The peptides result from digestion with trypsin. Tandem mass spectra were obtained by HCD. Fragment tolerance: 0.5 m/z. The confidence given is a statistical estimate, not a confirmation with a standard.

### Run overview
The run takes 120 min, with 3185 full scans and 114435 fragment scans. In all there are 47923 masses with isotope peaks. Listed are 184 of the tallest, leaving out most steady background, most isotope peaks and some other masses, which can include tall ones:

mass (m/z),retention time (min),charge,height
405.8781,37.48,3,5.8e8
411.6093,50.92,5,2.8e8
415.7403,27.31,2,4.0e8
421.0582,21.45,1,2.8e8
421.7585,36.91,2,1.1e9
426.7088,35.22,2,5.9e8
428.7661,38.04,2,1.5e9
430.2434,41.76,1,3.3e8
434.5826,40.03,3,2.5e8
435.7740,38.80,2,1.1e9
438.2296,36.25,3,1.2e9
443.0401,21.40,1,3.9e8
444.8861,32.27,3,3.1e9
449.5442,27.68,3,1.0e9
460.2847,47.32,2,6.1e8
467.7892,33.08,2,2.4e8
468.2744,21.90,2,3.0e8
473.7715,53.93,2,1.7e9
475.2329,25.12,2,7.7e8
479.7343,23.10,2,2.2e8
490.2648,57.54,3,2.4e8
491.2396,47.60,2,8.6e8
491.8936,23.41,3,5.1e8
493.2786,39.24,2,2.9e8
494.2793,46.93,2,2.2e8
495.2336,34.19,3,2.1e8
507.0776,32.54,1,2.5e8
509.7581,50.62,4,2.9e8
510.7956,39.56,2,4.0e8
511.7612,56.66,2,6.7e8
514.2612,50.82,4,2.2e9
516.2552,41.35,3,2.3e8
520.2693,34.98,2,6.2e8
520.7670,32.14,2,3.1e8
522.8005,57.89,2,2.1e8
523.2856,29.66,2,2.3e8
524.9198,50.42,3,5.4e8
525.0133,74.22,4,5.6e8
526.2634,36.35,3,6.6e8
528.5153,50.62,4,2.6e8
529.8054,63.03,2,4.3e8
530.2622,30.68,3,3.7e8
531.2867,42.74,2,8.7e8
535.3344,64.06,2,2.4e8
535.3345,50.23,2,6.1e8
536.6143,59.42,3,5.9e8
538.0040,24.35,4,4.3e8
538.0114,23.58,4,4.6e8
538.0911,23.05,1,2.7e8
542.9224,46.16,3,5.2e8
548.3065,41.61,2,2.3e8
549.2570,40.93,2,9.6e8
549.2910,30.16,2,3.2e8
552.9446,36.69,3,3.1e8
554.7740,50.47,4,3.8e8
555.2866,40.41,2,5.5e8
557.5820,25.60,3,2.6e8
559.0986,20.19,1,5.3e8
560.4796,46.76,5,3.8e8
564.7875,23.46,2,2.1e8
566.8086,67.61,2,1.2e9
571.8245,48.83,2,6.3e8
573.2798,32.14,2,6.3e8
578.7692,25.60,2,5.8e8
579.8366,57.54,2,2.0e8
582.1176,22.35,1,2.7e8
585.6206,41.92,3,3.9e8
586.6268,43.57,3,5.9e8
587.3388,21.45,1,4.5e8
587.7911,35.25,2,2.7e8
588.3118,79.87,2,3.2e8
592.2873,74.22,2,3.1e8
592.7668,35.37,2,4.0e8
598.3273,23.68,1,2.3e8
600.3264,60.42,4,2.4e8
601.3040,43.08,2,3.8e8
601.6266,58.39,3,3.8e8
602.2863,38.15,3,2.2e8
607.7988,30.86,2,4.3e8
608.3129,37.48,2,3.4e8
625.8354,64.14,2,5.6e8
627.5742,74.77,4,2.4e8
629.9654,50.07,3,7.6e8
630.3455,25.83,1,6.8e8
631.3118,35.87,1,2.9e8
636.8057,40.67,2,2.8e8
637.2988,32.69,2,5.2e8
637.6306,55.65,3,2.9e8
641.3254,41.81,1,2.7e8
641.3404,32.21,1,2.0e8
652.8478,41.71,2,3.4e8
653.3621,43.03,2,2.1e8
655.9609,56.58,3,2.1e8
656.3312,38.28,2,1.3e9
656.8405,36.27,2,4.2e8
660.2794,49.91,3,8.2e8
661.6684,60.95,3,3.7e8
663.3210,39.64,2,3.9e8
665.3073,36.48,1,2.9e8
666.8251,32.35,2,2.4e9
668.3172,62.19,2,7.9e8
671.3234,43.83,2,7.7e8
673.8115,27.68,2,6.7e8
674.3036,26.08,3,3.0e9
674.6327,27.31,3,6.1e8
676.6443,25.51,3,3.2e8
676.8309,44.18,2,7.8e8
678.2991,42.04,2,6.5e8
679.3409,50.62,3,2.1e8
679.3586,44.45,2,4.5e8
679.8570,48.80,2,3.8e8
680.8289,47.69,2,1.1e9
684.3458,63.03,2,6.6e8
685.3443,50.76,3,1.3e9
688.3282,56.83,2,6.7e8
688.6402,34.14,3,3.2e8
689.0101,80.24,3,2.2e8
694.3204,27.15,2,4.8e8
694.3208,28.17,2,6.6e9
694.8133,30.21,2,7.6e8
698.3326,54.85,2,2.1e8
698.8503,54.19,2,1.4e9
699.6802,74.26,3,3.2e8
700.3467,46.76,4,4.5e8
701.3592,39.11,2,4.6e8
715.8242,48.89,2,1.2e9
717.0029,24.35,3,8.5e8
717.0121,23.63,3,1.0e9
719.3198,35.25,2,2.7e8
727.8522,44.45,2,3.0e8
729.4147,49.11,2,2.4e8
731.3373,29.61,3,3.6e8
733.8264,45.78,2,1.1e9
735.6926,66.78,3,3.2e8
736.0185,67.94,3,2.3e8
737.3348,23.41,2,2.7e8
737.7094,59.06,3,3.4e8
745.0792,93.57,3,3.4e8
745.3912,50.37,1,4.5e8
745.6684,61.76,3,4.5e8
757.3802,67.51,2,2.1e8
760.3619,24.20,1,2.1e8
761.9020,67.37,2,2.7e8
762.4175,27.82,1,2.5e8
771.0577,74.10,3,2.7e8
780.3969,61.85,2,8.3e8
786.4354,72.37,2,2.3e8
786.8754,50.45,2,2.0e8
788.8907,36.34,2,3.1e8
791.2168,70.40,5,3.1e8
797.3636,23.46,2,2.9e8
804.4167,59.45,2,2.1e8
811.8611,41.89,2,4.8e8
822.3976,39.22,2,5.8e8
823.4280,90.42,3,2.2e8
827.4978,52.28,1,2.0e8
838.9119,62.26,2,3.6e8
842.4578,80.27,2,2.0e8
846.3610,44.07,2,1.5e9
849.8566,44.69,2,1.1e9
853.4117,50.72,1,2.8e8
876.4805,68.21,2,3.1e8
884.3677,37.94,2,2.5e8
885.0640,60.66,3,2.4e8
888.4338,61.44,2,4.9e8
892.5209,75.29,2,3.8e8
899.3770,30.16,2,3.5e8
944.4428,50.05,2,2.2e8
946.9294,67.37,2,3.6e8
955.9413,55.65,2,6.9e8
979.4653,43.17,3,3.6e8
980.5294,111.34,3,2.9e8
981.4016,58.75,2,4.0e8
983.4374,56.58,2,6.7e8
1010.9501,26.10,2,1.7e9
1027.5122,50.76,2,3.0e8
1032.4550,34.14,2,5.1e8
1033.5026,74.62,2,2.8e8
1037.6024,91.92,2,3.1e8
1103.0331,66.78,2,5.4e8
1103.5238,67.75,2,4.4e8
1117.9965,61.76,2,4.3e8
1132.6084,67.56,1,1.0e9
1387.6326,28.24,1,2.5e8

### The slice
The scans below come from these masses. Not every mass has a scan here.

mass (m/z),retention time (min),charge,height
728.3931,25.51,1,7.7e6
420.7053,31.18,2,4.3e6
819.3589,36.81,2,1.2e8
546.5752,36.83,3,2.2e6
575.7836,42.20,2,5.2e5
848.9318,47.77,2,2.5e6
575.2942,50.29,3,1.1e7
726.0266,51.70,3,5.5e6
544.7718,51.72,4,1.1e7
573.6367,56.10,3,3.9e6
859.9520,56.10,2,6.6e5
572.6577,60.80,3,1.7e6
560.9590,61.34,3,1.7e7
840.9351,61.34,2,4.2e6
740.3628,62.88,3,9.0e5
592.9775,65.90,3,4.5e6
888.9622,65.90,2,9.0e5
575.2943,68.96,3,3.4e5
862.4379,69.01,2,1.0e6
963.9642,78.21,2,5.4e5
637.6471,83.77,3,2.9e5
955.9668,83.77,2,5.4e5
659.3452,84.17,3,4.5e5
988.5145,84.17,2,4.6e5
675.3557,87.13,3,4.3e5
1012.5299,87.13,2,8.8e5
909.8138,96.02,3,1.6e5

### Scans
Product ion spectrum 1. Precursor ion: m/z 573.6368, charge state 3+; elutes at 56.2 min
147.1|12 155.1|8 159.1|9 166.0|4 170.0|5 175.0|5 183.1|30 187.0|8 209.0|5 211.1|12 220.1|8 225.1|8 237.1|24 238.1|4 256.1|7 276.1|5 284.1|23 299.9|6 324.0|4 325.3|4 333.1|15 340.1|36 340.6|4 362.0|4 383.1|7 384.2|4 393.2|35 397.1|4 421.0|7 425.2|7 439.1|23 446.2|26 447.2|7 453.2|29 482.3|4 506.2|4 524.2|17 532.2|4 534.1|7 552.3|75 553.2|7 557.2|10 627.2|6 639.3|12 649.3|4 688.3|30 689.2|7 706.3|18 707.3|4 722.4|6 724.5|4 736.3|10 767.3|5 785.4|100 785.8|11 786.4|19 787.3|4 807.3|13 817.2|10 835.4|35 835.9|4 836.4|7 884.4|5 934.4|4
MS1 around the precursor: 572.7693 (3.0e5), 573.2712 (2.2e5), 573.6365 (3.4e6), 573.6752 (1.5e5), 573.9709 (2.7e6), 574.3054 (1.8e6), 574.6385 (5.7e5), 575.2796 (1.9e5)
Peaks accounted for:
ion	m/z
y_1+	147.1
y_2+	276.1
y_3+	333.1
y_4+	446.2
y_6+	688.3
y_7+	785.4
y_7++	393.2
y_8+	884.4
b_2+	237.1
b_4+	439.1
b_5+	552.3
b_6+	649.3
b_7+	706.3
b_8+	835.4
b_9+	934.4
b_14++	722.4
y_5-H2O+	557.2
a_5+	524.2
y_4+ isotope	447.2
b_5+ isotope	553.2
y_6+ isotope	689.2
b_7+ isotope	707.3
Matches:
- VHSDLPGEVPLELGEK, 0.99

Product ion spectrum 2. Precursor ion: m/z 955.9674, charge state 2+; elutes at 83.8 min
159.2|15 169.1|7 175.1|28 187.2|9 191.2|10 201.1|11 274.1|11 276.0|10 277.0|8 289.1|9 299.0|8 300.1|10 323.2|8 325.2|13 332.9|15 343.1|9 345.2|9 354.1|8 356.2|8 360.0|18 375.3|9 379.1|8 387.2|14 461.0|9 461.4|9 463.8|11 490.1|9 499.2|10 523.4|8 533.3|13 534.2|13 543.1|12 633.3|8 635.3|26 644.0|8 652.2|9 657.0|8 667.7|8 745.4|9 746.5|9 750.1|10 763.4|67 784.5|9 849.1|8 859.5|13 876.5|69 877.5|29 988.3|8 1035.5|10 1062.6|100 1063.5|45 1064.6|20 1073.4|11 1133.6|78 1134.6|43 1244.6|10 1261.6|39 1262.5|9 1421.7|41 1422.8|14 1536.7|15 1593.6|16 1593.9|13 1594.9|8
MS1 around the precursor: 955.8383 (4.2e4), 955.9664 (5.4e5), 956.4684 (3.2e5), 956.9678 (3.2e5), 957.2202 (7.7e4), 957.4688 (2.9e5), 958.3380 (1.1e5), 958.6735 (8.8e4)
Peaks accounted for:
ion	m/z
y_1+	175.1
y_2+	274.1
y_3+	387.2
y_4+	534.2
y_5+	635.3
y_6+	763.4
y_7+	876.5
y_8+	1062.6
y_9+	1133.6
y_10+	1261.6
y_11+	1421.7
y_12+	1536.7
b_2+	187.2
b_5+	490.1
b_9+	1035.5
y_6-H2O+	745.4
y_7-NH3+	859.5
y_10-NH3+	1244.6
b_2-H2O+	169.1
b_3-H2O+	300.1
y_7+ isotope	877.5
y_8+ isotope	1063.5
y_9+ isotope	1134.6
y_10+ isotope	1262.5
y_11+ isotope	1422.8
Matches:
- VSMGDC(+57.02)QAWLQTFLVR, 0.99

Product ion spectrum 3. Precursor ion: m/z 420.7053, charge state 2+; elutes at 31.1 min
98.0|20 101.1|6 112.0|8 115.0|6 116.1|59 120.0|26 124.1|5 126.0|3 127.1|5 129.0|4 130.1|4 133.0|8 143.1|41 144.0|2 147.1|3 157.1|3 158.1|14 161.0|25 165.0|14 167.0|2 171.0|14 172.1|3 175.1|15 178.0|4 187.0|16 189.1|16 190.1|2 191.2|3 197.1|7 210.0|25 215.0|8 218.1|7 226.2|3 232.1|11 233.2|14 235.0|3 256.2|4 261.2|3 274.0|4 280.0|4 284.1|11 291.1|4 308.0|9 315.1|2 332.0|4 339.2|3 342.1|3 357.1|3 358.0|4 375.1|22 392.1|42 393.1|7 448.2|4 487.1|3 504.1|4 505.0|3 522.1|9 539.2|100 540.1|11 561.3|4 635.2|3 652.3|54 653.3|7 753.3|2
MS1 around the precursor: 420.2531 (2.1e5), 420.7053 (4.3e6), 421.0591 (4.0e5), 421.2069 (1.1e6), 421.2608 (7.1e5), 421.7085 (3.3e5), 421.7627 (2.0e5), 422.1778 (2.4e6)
Peaks accounted for:
ion	m/z
y_1+	175.1
y_2+	232.1
y_3+	392.1
y_4+	539.2
y_5+	652.3
y_6+	753.3
b_2+	189.1
y_1-H2O+	157.1
y_1-NH3+	158.1
y_2-NH3+	215.0
y_3-NH3+	375.1
y_4-NH3+	522.1
b_2-H2O+	171.0
b_3-H2O+	284.1
a_2+	161.0
imm. F	120.0
y_3+ isotope	393.1
y_4+ isotope	540.1
y_5+ isotope	653.3
Matches:
- STLFC(+57.02)GR, 0.99

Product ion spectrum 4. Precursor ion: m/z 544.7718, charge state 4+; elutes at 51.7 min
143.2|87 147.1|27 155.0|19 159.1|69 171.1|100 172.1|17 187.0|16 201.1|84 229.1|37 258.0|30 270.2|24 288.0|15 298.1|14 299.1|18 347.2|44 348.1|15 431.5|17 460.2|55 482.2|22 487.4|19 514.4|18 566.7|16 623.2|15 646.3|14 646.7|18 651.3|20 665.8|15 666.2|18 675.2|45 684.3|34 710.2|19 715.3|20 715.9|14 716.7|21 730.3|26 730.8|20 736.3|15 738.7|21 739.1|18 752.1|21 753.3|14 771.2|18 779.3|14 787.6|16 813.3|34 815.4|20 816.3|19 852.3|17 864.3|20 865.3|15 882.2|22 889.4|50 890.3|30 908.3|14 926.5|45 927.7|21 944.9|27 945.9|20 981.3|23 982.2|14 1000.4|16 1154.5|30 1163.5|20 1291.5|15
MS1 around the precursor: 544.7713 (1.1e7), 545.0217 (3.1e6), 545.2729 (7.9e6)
Peaks accounted for:
ion	m/z
y_1+	147.1
y_3+	347.2
y_4+	460.2
y_5++	299.1
y_6+	684.3
y_7+	813.3
y_8+	926.5
y_10+	1154.5
y_11+	1291.5
y_11++	646.7
y_11+++	431.5
y_12++	675.2
y_13++	739.1
y_15++	889.4
b_2+	171.1
b_3+	270.2
y_12-H2O++	665.8
y_16-H2O++	944.9
a_2+	143.2
imm. W	159.1
Matches:
- VAVEWDQGHEVLESHLAEK, 0.99

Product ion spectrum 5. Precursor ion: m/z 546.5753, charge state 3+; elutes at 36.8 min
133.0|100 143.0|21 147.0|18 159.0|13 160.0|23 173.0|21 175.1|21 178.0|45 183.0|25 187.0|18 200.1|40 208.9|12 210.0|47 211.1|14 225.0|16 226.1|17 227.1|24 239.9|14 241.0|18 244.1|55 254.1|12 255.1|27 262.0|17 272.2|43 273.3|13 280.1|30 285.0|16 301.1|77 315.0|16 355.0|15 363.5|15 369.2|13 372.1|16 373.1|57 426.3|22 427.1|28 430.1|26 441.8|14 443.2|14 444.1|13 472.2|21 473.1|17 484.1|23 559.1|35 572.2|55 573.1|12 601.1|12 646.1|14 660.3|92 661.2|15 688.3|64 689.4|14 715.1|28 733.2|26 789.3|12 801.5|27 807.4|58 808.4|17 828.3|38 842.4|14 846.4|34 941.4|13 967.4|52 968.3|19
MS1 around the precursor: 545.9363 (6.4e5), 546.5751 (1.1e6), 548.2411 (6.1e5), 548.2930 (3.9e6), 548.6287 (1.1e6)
Peaks accounted for:
ion	m/z
y_1+	147.0
y_2+	244.1
y_3+	301.1
y_4+	430.1
y_5+	559.1
y_5++	280.1
y_6+	660.3
y_7+	807.4
y_8+	967.4
y_8++	484.1
b_2+	200.1
b_3+	315.0
b_4+	443.2
b_5+	572.2
y_2-H2O+	226.1
y_2-NH3+	227.1
b_5+ isotope	573.1
y_6+ isotope	661.2
y_7+ isotope	808.4
y_8+ isotope	968.3
Matches:
- AQDQEVC(+57.02)FTEEGPK, 0.99

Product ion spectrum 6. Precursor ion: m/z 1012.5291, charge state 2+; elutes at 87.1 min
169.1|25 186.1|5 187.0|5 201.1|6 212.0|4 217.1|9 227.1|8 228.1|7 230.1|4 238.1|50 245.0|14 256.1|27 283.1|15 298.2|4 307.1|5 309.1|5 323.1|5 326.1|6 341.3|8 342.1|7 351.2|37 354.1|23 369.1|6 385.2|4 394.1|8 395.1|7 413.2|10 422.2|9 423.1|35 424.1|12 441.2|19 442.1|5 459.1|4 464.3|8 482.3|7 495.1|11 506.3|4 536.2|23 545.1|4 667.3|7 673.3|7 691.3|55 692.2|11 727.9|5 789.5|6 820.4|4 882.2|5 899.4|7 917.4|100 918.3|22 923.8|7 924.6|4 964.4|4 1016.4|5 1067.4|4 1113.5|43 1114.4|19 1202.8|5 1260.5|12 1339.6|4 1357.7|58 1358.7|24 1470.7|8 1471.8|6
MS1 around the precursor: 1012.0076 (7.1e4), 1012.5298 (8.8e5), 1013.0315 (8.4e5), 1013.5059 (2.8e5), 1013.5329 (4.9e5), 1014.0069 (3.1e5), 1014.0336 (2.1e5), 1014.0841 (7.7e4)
Peaks accounted for:
ion	m/z
y_2+	307.1
y_3+	394.1
y_4+	495.1
y_6+	691.3
y_7+	820.4
y_8+	917.4
y_9+	1016.4
y_10+	1113.5
y_11+	1260.5
y_12+	1357.7
y_13+	1470.7
b_2+	186.1
b_3+	283.1
b_4+	354.1
b_5+	441.2
b_7+	667.3
y_6-H2O+	673.3
y_8-H2O+	899.4
y_12-H2O+	1339.6
b_5-H2O+	423.1
b_6-H2O+	536.2
a_4+	326.1
a_5+	413.2
b_5-H2O+ isotope	424.1
b_5+ isotope	442.1
y_6+ isotope	692.2
y_8+ isotope	918.3
y_10+ isotope	1114.4
y_12+ isotope	1358.7
y_13+ isotope	1471.8
Matches:
- (+43.01)-AAPASILPFPVPEPVTSC(+57.02)K, 0.85

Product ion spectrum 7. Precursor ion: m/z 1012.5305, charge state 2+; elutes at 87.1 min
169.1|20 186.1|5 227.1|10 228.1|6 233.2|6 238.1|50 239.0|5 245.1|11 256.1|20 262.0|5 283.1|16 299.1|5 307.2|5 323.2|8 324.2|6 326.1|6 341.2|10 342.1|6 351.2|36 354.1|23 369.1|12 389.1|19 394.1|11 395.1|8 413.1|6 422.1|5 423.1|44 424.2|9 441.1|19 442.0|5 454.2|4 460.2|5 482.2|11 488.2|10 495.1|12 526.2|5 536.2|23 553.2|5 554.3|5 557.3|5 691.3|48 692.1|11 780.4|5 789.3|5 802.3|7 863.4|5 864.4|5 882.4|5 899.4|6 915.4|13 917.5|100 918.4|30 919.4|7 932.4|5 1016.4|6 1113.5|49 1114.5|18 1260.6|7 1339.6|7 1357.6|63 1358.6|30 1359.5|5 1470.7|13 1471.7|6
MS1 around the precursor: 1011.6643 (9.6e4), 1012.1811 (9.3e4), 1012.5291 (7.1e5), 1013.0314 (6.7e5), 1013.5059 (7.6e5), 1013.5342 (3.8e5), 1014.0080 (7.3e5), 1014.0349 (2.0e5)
Same precursor as scan 6 and at about the same time. Shared peaks include that scan's y_4+, y_6+, y_8+, y_9+, y_10+, y_11+, y_12+ and y_13+.
Peaks accounted for:
ion	m/z
y_2+	307.2
y_3+	394.1
y_4+	495.1
y_6+	691.3
y_8+	917.5
y_9+	1016.4
y_10+	1113.5
y_10++	557.3
y_11+	1260.6
y_12+	1357.6
y_13+	1470.7
b_2+	186.1
b_3+	283.1
b_4+	354.1
b_5+	441.1
b_6+	554.3
y_7-H2O+	802.3
y_8-H2O+	899.4
y_12-H2O+	1339.6
b_5-H2O+	423.1
b_6-H2O+	536.2
a_4+	326.1
a_5+	413.1
a_6+	526.2
b_5-H2O+ isotope	424.2
b_5+ isotope	442.0
y_6+ isotope	692.1
y_8+ isotope	918.4
y_10+ isotope	1114.5
y_12+ isotope	1358.6
y_13+ isotope	1471.7
Matches:
- (+43.01)-AAPASILPFPVPEPVTSC(+57.02)K, 0.85

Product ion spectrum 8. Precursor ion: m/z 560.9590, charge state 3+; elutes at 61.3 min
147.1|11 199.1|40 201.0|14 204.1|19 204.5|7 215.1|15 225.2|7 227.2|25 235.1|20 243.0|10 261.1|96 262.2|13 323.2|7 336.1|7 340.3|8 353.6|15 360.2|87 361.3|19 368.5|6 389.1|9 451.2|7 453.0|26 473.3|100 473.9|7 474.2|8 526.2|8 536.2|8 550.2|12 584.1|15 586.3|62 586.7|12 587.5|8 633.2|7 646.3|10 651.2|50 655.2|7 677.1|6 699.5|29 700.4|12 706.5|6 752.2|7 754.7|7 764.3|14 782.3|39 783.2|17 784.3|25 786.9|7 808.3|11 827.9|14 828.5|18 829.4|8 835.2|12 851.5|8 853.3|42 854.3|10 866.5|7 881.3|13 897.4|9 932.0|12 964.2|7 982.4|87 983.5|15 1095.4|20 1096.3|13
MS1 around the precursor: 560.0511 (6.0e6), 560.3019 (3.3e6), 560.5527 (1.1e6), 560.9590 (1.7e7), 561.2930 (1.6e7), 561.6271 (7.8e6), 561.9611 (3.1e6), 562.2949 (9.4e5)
Peaks accounted for:
ion	m/z
y_1+	147.1
y_2+	204.1
y_3+	261.1
y_4+	360.2
y_5+	473.3
y_6+	586.3
y_7+	699.5
y_8+	828.5
b_2+	199.1
b_3+	336.1
b_5+	536.2
b_6+	651.2
b_7+	782.3
b_8+	853.3
b_9+	982.4
b_10+	1095.4
y_3-H2O+	243.0
b_4-H2O+	389.1
b_6-H2O+	633.2
b_7-H2O+	764.3
y_4+ isotope	361.3
y_7+ isotope	700.4
b_7+ isotope	783.2
y_8+ isotope	829.4
b_8+ isotope	854.3
b_9+ isotope	983.5
b_10+ isotope	1096.3
Matches:
- TPHAEDMAELIIVGGK, 0.99

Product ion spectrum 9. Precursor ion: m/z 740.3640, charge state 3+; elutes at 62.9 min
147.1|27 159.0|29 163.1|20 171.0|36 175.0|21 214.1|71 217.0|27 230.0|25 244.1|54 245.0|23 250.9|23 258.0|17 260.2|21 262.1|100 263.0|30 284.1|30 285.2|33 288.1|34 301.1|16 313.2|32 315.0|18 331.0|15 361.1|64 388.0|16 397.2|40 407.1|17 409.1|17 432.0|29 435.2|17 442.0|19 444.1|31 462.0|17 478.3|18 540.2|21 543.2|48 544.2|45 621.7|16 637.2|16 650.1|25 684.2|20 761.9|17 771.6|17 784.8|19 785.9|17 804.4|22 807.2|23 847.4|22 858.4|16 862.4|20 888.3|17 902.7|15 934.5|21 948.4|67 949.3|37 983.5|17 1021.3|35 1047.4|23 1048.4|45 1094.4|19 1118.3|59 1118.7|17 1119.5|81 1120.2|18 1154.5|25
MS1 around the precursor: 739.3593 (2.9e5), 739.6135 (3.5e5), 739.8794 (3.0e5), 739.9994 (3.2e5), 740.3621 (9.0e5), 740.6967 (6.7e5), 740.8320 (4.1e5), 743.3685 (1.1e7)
Peaks accounted for:
ion	m/z
y_1+	147.1
y_6+	684.2
y_10+	1154.5
b_2+	214.1
b_3+	313.2
y_2-H2O+	258.0
b_9-H2O+	1047.4
a_3+	285.2
imm. W	159.0
Matches:
- (+43.01)-VAVEWDQGHEVLESHLAEK, 0.40

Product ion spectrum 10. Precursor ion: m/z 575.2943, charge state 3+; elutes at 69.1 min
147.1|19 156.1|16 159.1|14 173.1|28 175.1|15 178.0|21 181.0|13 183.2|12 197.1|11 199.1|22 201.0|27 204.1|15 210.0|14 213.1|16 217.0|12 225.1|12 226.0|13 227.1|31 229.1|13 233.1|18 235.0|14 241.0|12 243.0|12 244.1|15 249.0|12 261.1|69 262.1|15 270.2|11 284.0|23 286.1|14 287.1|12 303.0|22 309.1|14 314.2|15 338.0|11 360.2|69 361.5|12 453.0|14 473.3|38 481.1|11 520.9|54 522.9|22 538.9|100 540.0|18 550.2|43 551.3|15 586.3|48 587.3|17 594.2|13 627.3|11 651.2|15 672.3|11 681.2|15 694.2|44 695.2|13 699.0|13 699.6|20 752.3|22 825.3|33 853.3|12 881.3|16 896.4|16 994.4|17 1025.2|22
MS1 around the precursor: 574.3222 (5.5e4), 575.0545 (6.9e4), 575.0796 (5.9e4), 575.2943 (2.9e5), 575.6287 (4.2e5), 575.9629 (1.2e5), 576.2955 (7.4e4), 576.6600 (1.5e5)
Peaks accounted for: nothing assigned
Matches: none found

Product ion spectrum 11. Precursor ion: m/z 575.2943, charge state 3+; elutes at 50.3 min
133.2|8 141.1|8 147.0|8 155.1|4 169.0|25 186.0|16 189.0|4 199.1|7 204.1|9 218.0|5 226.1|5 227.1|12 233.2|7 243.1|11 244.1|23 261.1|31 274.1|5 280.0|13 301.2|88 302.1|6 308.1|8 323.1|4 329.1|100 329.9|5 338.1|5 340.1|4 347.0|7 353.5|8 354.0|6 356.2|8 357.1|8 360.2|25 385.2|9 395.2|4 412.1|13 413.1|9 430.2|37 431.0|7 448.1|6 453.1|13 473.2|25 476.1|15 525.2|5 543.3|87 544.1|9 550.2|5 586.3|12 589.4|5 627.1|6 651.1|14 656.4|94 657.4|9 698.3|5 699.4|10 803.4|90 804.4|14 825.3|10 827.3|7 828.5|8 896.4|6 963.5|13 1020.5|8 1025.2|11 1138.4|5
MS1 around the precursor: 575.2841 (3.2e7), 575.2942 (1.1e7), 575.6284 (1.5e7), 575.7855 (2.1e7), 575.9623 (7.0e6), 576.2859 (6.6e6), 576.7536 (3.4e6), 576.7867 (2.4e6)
Peaks accounted for: nothing assigned
Matches: not identified

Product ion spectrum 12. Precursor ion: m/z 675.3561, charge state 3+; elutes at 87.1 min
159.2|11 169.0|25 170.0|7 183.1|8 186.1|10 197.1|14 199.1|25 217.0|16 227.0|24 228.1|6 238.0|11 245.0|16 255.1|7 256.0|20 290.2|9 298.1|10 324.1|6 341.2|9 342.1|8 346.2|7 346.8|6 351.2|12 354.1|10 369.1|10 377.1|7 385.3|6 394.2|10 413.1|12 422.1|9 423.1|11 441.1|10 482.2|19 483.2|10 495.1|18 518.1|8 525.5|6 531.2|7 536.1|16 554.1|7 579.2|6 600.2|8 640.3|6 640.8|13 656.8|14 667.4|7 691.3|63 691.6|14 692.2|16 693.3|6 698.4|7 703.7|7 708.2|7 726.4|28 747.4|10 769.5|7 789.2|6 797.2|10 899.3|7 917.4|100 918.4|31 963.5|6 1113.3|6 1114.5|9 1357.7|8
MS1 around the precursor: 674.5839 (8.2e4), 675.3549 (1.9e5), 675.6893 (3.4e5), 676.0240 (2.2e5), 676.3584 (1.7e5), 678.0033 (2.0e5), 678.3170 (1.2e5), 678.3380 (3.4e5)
The same neutral mass as scan 7, at another charge and at about the same time. Shared peaks include that scan's b_4+, b_5+, y_3+, y_4+, y_6+, y_8+, y_10+ and y_12+.
Peaks accounted for:
ion	m/z
y_3+	394.2
y_4+	495.1
y_6+	691.3
y_6++	346.2
y_8+	917.4
y_10+	1113.3
y_12+	1357.7
b_2+	186.1
b_4+	354.1
b_5+	441.1
y_2-NH3+	290.2
y_3-NH3+	377.1
y_8-H2O+	899.3
b_5-H2O+	423.1
a_3+	255.1
a_5+	413.1
y_8+ isotope	918.4
Matches:
- (+43.01)-AAPASILPFPVPEPVTSC(+57.02)K, 0.85

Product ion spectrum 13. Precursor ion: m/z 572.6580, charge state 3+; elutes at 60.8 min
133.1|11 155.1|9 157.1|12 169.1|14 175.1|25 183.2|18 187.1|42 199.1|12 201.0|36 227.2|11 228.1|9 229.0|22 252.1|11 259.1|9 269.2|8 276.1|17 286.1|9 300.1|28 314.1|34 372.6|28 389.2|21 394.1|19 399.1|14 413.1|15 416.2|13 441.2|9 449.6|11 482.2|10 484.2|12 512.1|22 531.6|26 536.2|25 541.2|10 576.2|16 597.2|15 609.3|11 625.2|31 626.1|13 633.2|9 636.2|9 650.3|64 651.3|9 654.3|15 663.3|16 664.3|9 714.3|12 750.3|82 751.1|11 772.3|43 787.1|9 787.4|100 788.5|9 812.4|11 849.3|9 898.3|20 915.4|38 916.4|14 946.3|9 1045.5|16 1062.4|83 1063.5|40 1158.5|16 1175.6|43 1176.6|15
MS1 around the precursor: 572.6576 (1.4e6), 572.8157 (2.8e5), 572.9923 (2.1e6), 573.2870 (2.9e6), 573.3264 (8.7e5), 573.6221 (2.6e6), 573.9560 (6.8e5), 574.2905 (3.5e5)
Peaks accounted for:
ion	m/z
y_1+	175.1
y_2+	276.1
y_3+	389.2
y_4+	536.2
y_5+	650.3
y_6+	787.4
y_7+	915.4
y_8+	1062.4
y_8++	531.6
y_9+	1175.6
b_5+	541.2
b_6+	654.3
y_8-NH3+	1045.5
y_6++ or b_10+++	394.1
y_5+ isotope	651.3
y_6+ isotope	788.5
y_7+ isotope	916.4
y_8+ isotope	1063.5
y_9+ isotope	1176.6
Matches:
- KVEALIFQHNFLTR, 0.99

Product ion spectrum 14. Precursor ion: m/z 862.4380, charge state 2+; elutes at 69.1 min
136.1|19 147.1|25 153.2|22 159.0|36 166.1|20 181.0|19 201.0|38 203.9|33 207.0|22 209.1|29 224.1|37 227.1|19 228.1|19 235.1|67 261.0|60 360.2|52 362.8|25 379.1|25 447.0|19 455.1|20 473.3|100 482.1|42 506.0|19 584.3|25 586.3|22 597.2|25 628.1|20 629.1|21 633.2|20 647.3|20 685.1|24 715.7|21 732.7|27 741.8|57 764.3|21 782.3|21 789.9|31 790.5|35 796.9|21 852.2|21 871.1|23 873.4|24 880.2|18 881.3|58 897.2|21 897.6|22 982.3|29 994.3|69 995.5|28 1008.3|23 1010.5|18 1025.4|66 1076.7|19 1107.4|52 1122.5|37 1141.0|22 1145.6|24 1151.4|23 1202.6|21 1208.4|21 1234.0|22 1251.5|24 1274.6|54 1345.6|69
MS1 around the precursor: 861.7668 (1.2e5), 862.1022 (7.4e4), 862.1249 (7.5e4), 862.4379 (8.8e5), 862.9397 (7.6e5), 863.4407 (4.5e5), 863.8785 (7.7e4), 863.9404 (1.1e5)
Compared with scan 8, this peptide measures about 43.01 Da heavier. The peaks in common include scan 8's y_1+, y_2+, y_3+, y_4+, y_5+ and y_6+. Moved by the same mass: scan 8's b_3+ to 379.1, b_9+ to 1025.4.
Peaks accounted for:
ion	m/z
y_1+	147.1
y_2+	203.9
y_3+	261.0
y_4+	360.2
y_5+	473.3
y_6+	586.3
y_11+	1145.6
y_12+	1274.6
y_13+	1345.6
y_14++	741.8
y_15++	790.5
b_3+	379.1
b_9+	1025.4
b_11+	1251.5
b_2-H2O+	224.1
Matches:
- (+43.01)-TPHAEDMAELIIVGGK, 0.85

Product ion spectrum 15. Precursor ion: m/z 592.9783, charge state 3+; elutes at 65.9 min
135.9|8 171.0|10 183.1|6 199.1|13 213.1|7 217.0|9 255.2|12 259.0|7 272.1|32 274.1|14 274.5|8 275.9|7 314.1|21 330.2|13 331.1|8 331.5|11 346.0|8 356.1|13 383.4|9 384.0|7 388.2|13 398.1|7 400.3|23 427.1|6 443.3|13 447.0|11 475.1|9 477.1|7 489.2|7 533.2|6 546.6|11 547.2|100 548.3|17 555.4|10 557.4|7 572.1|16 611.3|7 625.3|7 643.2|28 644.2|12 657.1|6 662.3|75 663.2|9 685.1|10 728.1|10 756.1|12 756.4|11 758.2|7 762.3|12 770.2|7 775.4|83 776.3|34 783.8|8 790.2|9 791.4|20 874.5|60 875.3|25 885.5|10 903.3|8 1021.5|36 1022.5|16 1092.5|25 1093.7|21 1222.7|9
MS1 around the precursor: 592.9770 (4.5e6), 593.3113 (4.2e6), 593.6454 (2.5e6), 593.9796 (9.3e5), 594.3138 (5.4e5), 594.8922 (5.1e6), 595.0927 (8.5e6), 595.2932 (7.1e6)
Peaks accounted for:
ion	m/z
y_2+	272.1
y_3+	400.3
y_4+	547.2
y_4++	274.1
y_5+	662.3
y_5++	331.5
y_6+	775.4
y_6++	388.2
y_7+	874.5
y_8+	1021.5
y_9+	1092.5
y_9++	546.6
y_10++	611.3
y_12+++	489.2
y_13++	783.8
y_14+++	555.4
b_4+	427.1
b_6+	685.1
b_8+	903.3
b_8-H2O++	443.3
a_2+	183.1
y_4+ isotope	548.3
y_5+ isotope	663.2
y_6+ isotope	776.3
y_7+ isotope	875.3
y_8+ isotope	1022.5
y_9+ isotope	1093.7
Matches:
- LPTDEEAFVIDFKPR, 0.99

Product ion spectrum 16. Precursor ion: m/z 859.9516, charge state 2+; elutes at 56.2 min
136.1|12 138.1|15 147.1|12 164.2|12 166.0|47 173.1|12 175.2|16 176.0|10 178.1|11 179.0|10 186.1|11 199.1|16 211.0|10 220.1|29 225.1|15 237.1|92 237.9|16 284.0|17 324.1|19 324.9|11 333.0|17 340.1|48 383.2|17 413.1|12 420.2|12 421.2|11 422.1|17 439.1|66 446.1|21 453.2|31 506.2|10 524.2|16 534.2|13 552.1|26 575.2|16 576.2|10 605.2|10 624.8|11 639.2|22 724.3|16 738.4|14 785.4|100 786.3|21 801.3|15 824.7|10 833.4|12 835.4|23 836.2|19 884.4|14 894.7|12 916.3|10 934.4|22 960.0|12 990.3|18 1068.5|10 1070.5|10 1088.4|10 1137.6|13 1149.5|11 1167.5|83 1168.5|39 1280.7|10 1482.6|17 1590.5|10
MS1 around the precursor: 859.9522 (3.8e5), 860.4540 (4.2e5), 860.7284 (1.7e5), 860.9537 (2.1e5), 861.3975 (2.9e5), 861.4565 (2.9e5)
Same neutral mass as scan 1, in a different charge state and at about the same time. Shared peaks include scan 1's b_5+, b_8+, b_9+, y_1+, y_3+, y_4+, y_7+ and y_8+.
Peaks accounted for:
ion	m/z
y_1+	147.1
y_3+	333.0
y_4+	446.1
y_5+	575.2
y_7+	785.4
y_8+	884.4
y_10+	1070.5
y_11+	1167.5
y_12+	1280.7
y_14+	1482.6
b_2+	237.1
b_3+	324.1
b_4+	439.1
b_5+	552.1
b_8+	835.4
b_9+	934.4
y_11-H2O+	1149.5
b_4-NH3+	422.1
b_5-H2O+	534.2
b_9-H2O+	916.3
a_5+	524.2
y_7+ isotope	786.3
y_11+ isotope	1168.5
Matches:
- VHSDLPGEVPLELGEK, 0.99

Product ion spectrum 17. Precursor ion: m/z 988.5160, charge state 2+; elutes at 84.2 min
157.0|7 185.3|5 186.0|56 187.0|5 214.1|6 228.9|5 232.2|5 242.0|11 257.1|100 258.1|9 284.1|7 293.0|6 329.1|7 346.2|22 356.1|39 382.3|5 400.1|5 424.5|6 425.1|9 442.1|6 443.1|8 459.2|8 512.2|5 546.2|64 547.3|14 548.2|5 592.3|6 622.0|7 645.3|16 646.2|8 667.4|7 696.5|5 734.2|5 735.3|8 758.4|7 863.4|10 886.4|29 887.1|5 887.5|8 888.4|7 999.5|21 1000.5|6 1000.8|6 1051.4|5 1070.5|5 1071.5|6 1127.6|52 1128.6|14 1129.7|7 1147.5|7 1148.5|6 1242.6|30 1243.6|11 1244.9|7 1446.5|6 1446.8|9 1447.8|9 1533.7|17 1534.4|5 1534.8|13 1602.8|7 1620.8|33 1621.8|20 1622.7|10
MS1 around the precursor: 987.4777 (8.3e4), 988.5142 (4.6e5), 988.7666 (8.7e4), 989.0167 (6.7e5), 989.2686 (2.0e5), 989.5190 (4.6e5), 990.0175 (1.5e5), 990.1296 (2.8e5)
Peaks accounted for:
ion	m/z
y_2+	232.2
y_3+	346.2
y_4+	459.2
y_5+	546.2
y_6+	645.3
y_7+	758.4
y_8+	886.4
y_9+	999.5
y_10+	1070.5
y_11+	1127.6
y_12+	1242.6
y_14+	1446.8
y_15+	1533.7
y_16+	1620.8
b_2+	186.0
b_3+	257.1
b_4+	356.1
b_5+	443.1
b_8+	734.2
y_1-H2O+	157.0
y_2-H2O+	214.1
y_3-NH3+	329.1
b_5-H2O+	425.1
b_6-H2O+	512.2
y_5+ isotope	547.3
y_6+ isotope	646.2
y_9+ isotope	1000.5
y_11+ isotope	1128.6
y_12+ isotope	1243.6
y_14+ isotope	1447.8
y_16+ isotope	1621.8
Matches:
- (+43.01)-AAAVSSGFDGAIQLVSLNGR, 0.90

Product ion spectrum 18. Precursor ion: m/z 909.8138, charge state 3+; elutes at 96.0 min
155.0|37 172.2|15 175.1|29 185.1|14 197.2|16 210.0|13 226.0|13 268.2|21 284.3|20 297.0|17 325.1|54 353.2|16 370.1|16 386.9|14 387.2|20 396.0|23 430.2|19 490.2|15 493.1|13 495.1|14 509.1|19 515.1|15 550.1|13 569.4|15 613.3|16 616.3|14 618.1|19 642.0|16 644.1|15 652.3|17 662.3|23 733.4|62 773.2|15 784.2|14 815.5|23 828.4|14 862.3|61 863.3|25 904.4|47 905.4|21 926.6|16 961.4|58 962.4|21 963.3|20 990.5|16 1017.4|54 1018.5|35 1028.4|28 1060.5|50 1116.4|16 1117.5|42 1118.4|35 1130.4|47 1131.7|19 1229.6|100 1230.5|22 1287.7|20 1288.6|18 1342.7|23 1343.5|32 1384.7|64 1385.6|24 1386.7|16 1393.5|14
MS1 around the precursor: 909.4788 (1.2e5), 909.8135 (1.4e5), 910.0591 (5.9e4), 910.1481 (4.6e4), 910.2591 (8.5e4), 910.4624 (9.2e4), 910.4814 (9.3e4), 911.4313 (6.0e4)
Peaks accounted for:
ion	m/z
y_1+	175.1
y_4+	515.1
y_5+	662.3
y_6+	733.4
y_7+	862.3
y_8+	961.4
y_9+	1060.5
y_10+	1117.5
y_12+	1287.7
y_13+	1384.7
b_6+	773.2
b_7+	904.4
b_8+	1017.4
b_8++	509.1
b_9+	1130.4
b_10+	1229.6
b_11+	1342.7
y_3-NH3+	370.1
y_3+ or b_6++	387.2
y_7+ isotope	863.3
b_7+ isotope	905.4
y_8+ isotope	962.4
b_8+ isotope	1018.5
y_10+ isotope	1118.4
b_10+ isotope	1230.5
y_12+ isotope	1288.6
y_13+ isotope	1385.6
Matches:
- LEETYHMLLVLPGLGVVEAFQPDR via the M+1 peak, 0.99

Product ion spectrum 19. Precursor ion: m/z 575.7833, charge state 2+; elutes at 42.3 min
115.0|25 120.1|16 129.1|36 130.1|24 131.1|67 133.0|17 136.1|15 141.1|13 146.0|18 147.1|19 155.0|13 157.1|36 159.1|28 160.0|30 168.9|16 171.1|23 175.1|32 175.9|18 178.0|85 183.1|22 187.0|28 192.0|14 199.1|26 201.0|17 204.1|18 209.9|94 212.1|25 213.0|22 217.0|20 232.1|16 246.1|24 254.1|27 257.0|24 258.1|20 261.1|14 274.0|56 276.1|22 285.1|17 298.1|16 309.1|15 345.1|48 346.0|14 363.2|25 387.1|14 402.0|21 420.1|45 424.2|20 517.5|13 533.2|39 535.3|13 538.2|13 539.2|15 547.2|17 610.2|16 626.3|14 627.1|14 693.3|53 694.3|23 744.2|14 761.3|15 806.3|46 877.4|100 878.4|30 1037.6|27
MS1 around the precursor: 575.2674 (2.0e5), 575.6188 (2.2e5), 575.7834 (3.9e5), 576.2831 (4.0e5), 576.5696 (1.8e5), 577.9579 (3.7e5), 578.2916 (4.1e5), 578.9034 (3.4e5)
Peaks accounted for:
ion	m/z
y_1+	147.1
y_2+	276.1
y_3+	363.2
y_4+	420.1
y_5+	533.2
y_6+	693.3
y_7+	806.3
y_8+	877.4
y_9+	1037.6
b_2+	274.0
b_3+	345.1
y_1-H2O+	129.1
a_2+	246.1
y_6+ isotope	694.3
y_8+ isotope	878.4
Matches:
- LC(+57.02)ALC(+57.02)IGSEK, 0.99

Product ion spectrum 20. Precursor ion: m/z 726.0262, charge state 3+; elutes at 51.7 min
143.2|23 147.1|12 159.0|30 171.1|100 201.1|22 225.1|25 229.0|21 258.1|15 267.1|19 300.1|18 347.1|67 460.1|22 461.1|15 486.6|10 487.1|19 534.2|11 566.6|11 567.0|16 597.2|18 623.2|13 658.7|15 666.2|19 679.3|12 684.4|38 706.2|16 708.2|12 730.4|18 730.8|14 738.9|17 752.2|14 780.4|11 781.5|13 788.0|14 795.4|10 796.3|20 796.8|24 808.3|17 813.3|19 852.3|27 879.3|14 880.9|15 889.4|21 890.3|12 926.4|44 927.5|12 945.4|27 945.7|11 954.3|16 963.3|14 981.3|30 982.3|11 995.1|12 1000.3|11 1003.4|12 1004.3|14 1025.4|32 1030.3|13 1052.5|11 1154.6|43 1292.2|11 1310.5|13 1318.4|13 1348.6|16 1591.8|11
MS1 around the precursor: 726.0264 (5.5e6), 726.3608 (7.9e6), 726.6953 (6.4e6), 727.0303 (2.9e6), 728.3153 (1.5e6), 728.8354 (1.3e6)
The same neutral mass as scan 4, in a different charge state and at about the same time. The peaks in common include scan 4's y_3+, y_4+, y_6+, y_7+, y_8+, y_10+, y_13++ and y_15++.
Peaks accounted for:
ion	m/z
y_1+	147.1
y_3+	347.1
y_4+	460.1
y_5+	597.2
y_6+	684.4
y_7+	813.3
y_8+	926.4
y_9+	1025.4
y_10+	1154.6
y_12+	1348.6
y_13++	738.9
y_14+	1591.8
y_14++	796.8
y_15++	889.4
y_16++	954.3
y_17++	1003.4
b_2+	171.1
y_2-H2O+	258.1
b_14-H2O++	781.5
imm. W	159.0
y_8+ isotope	927.5
Matches:
- VAVEWDQGHEVLESHLAEK, 0.99

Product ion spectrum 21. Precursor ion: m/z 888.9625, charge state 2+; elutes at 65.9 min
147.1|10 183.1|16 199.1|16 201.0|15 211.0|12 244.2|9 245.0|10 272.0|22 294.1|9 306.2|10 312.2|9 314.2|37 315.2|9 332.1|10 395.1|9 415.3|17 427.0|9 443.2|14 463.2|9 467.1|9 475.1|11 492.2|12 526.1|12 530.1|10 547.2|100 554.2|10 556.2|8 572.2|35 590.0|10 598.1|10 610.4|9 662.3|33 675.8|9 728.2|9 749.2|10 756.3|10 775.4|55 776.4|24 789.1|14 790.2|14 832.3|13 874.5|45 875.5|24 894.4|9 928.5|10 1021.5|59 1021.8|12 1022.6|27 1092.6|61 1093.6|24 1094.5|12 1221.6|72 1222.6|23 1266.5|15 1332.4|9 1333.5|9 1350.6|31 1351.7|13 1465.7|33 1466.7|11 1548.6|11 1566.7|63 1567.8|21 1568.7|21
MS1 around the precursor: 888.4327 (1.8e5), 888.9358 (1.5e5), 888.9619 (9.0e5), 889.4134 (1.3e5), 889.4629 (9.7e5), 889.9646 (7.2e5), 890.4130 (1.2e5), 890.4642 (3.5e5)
The same neutral mass as scan 15, in a different charge state and at about the same time. Recurring here: scan 15's y_2+, y_4+, y_5+, y_6+, y_7+, y_8+ and y_9+.
Peaks accounted for:
ion	m/z
y_2+	272.0
y_4+	547.2
y_5+	662.3
y_6+	775.4
y_7+	874.5
y_8+	1021.5
y_9+	1092.6
y_10+	1221.6
y_11+	1350.6
y_11++	675.8
y_12+	1465.7
y_13+	1566.7
y_14++	832.3
b_2+	211.0
b_3+	312.2
b_5+	556.2
b_7+	756.3
b_3-H2O+	294.1
a_2+	183.1
y_6+ isotope	776.4
y_7+ isotope	875.5
y_9+ isotope	1093.6
y_10+ isotope	1222.6
y_11+ isotope	1351.7
y_12+ isotope	1466.7
y_13+ isotope	1567.8
Matches:
- LPTDEEAFVIDFKPR, 0.99

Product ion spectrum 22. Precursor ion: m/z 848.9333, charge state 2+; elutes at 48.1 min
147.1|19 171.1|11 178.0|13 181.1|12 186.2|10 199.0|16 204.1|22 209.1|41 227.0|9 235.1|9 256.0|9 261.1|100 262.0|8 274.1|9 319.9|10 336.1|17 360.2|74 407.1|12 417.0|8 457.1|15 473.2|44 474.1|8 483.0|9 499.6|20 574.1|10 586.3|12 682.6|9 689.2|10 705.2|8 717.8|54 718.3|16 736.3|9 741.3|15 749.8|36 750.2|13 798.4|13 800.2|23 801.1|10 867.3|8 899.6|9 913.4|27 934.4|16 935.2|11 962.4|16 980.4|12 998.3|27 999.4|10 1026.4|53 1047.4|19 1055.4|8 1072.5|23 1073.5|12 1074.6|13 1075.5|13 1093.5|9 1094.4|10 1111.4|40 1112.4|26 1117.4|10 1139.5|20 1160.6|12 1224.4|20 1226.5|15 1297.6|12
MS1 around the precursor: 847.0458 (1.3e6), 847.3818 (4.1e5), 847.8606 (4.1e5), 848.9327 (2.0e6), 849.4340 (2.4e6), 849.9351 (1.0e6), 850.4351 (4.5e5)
Against scan 8, this peptide measures about 16.00 Da heavier. The peaks in common include scan 8's b_2+, b_3+, y_1+, y_2+, y_3+, y_4+, y_5+ and y_6+. Shifted by that mass: scan 8's b_9+ to 998.3, b_10+ to 1111.4.
Peaks accounted for:
ion	m/z
y_1+	147.1
y_2+	204.1
y_3+	261.1
y_4+	360.2
y_5+	473.2
y_6+	586.3
y_9+	899.6
y_14++	749.8
b_2+	199.0
b_3+	336.1
b_4+	407.1
b_9+	998.3
b_10+	1111.4
b_11+	1224.4
b_2-H2O+	181.1
b_9-H2O+	980.4
a_2+	171.1
b_7+ or y_15++	798.4
y_5+ isotope	474.1
b_9+ isotope	999.4
b_10+ isotope	1112.4
Matches:
- TPHAEDM(+15.99)AELIIVGGK, 0.99

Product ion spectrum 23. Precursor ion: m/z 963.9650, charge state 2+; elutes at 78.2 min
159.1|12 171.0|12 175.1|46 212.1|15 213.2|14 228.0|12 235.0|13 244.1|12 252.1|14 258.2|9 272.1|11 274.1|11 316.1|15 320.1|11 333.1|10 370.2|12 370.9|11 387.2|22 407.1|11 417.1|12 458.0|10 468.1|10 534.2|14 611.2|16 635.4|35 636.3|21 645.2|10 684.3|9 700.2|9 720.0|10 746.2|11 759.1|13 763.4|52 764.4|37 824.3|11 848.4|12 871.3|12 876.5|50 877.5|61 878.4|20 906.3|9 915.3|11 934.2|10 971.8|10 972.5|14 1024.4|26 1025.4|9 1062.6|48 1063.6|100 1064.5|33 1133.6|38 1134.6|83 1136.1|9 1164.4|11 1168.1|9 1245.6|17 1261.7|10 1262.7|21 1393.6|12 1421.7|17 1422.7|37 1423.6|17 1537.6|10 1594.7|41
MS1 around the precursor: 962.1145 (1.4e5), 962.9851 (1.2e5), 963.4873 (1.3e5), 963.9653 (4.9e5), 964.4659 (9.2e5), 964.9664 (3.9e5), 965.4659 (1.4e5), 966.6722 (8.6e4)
Compared with scan 2, the neutral mass is about 16.00 Da heavier. Shared peaks include scan 2's y_4+, y_5+, y_6+, y_7+, y_8+, y_9+, y_10+ and y_11+.
Peaks accounted for:
ion	m/z
y_1+	175.1
y_2+	274.1
y_3+	387.2
y_4+	534.2
y_5+	635.4
y_6+	763.4
y_7+	876.5
y_8+	1062.6
y_9+	1133.6
y_10+	1261.7
y_11+	1421.7
b_10+	1164.4
b_12+	1393.6
y_3-NH3+	370.2
b_3-H2O+	316.1
Matches:
- VSM(+15.99)GDC(+57.02)QAWLQTFLVR, 0.99

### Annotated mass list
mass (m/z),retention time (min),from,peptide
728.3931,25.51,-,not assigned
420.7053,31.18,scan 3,STLFC(+57.02)GR
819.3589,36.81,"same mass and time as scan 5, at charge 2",AQDQEVC(+57.02)FTEEGPK
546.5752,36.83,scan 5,AQDQEVC(+57.02)FTEEGPK
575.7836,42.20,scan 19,LC(+57.02)ALC(+57.02)IGSEK
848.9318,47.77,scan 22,TPHAEDM(+15.99)AELIIVGGK
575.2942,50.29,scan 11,not assigned
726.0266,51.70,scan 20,VAVEWDQGHEVLESHLAEK
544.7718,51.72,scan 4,VAVEWDQGHEVLESHLAEK
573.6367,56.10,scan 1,VHSDLPGEVPLELGEK
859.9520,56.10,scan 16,VHSDLPGEVPLELGEK
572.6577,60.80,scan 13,KVEALIFQHNFLTR
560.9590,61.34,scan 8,TPHAEDMAELIIVGGK
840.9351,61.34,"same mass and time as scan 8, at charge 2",TPHAEDMAELIIVGGK
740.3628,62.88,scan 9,(+43.01)-VAVEWDQGHEVLESHLAEK (only a guess)
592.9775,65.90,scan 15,LPTDEEAFVIDFKPR
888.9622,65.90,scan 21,LPTDEEAFVIDFKPR
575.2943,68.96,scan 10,not assigned
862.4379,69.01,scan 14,(+43.01)-TPHAEDMAELIIVGGK
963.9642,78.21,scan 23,VSM(+15.99)GDC(+57.02)QAWLQTFLVR
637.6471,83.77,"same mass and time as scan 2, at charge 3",VSMGDC(+57.02)QAWLQTFLVR
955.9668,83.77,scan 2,VSMGDC(+57.02)QAWLQTFLVR
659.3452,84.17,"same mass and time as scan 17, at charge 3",(+43.01)-AAAVSSGFDGAIQLVSLNGR
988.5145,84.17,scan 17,(+43.01)-AAAVSSGFDGAIQLVSLNGR
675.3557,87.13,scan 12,(+43.01)-AAPASILPFPVPEPVTSC(+57.02)K
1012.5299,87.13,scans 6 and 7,(+43.01)-AAPASILPFPVPEPVTSC(+57.02)K
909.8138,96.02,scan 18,LEETYHMLLVLPGLGVVEAFQPDR via the M+1 peak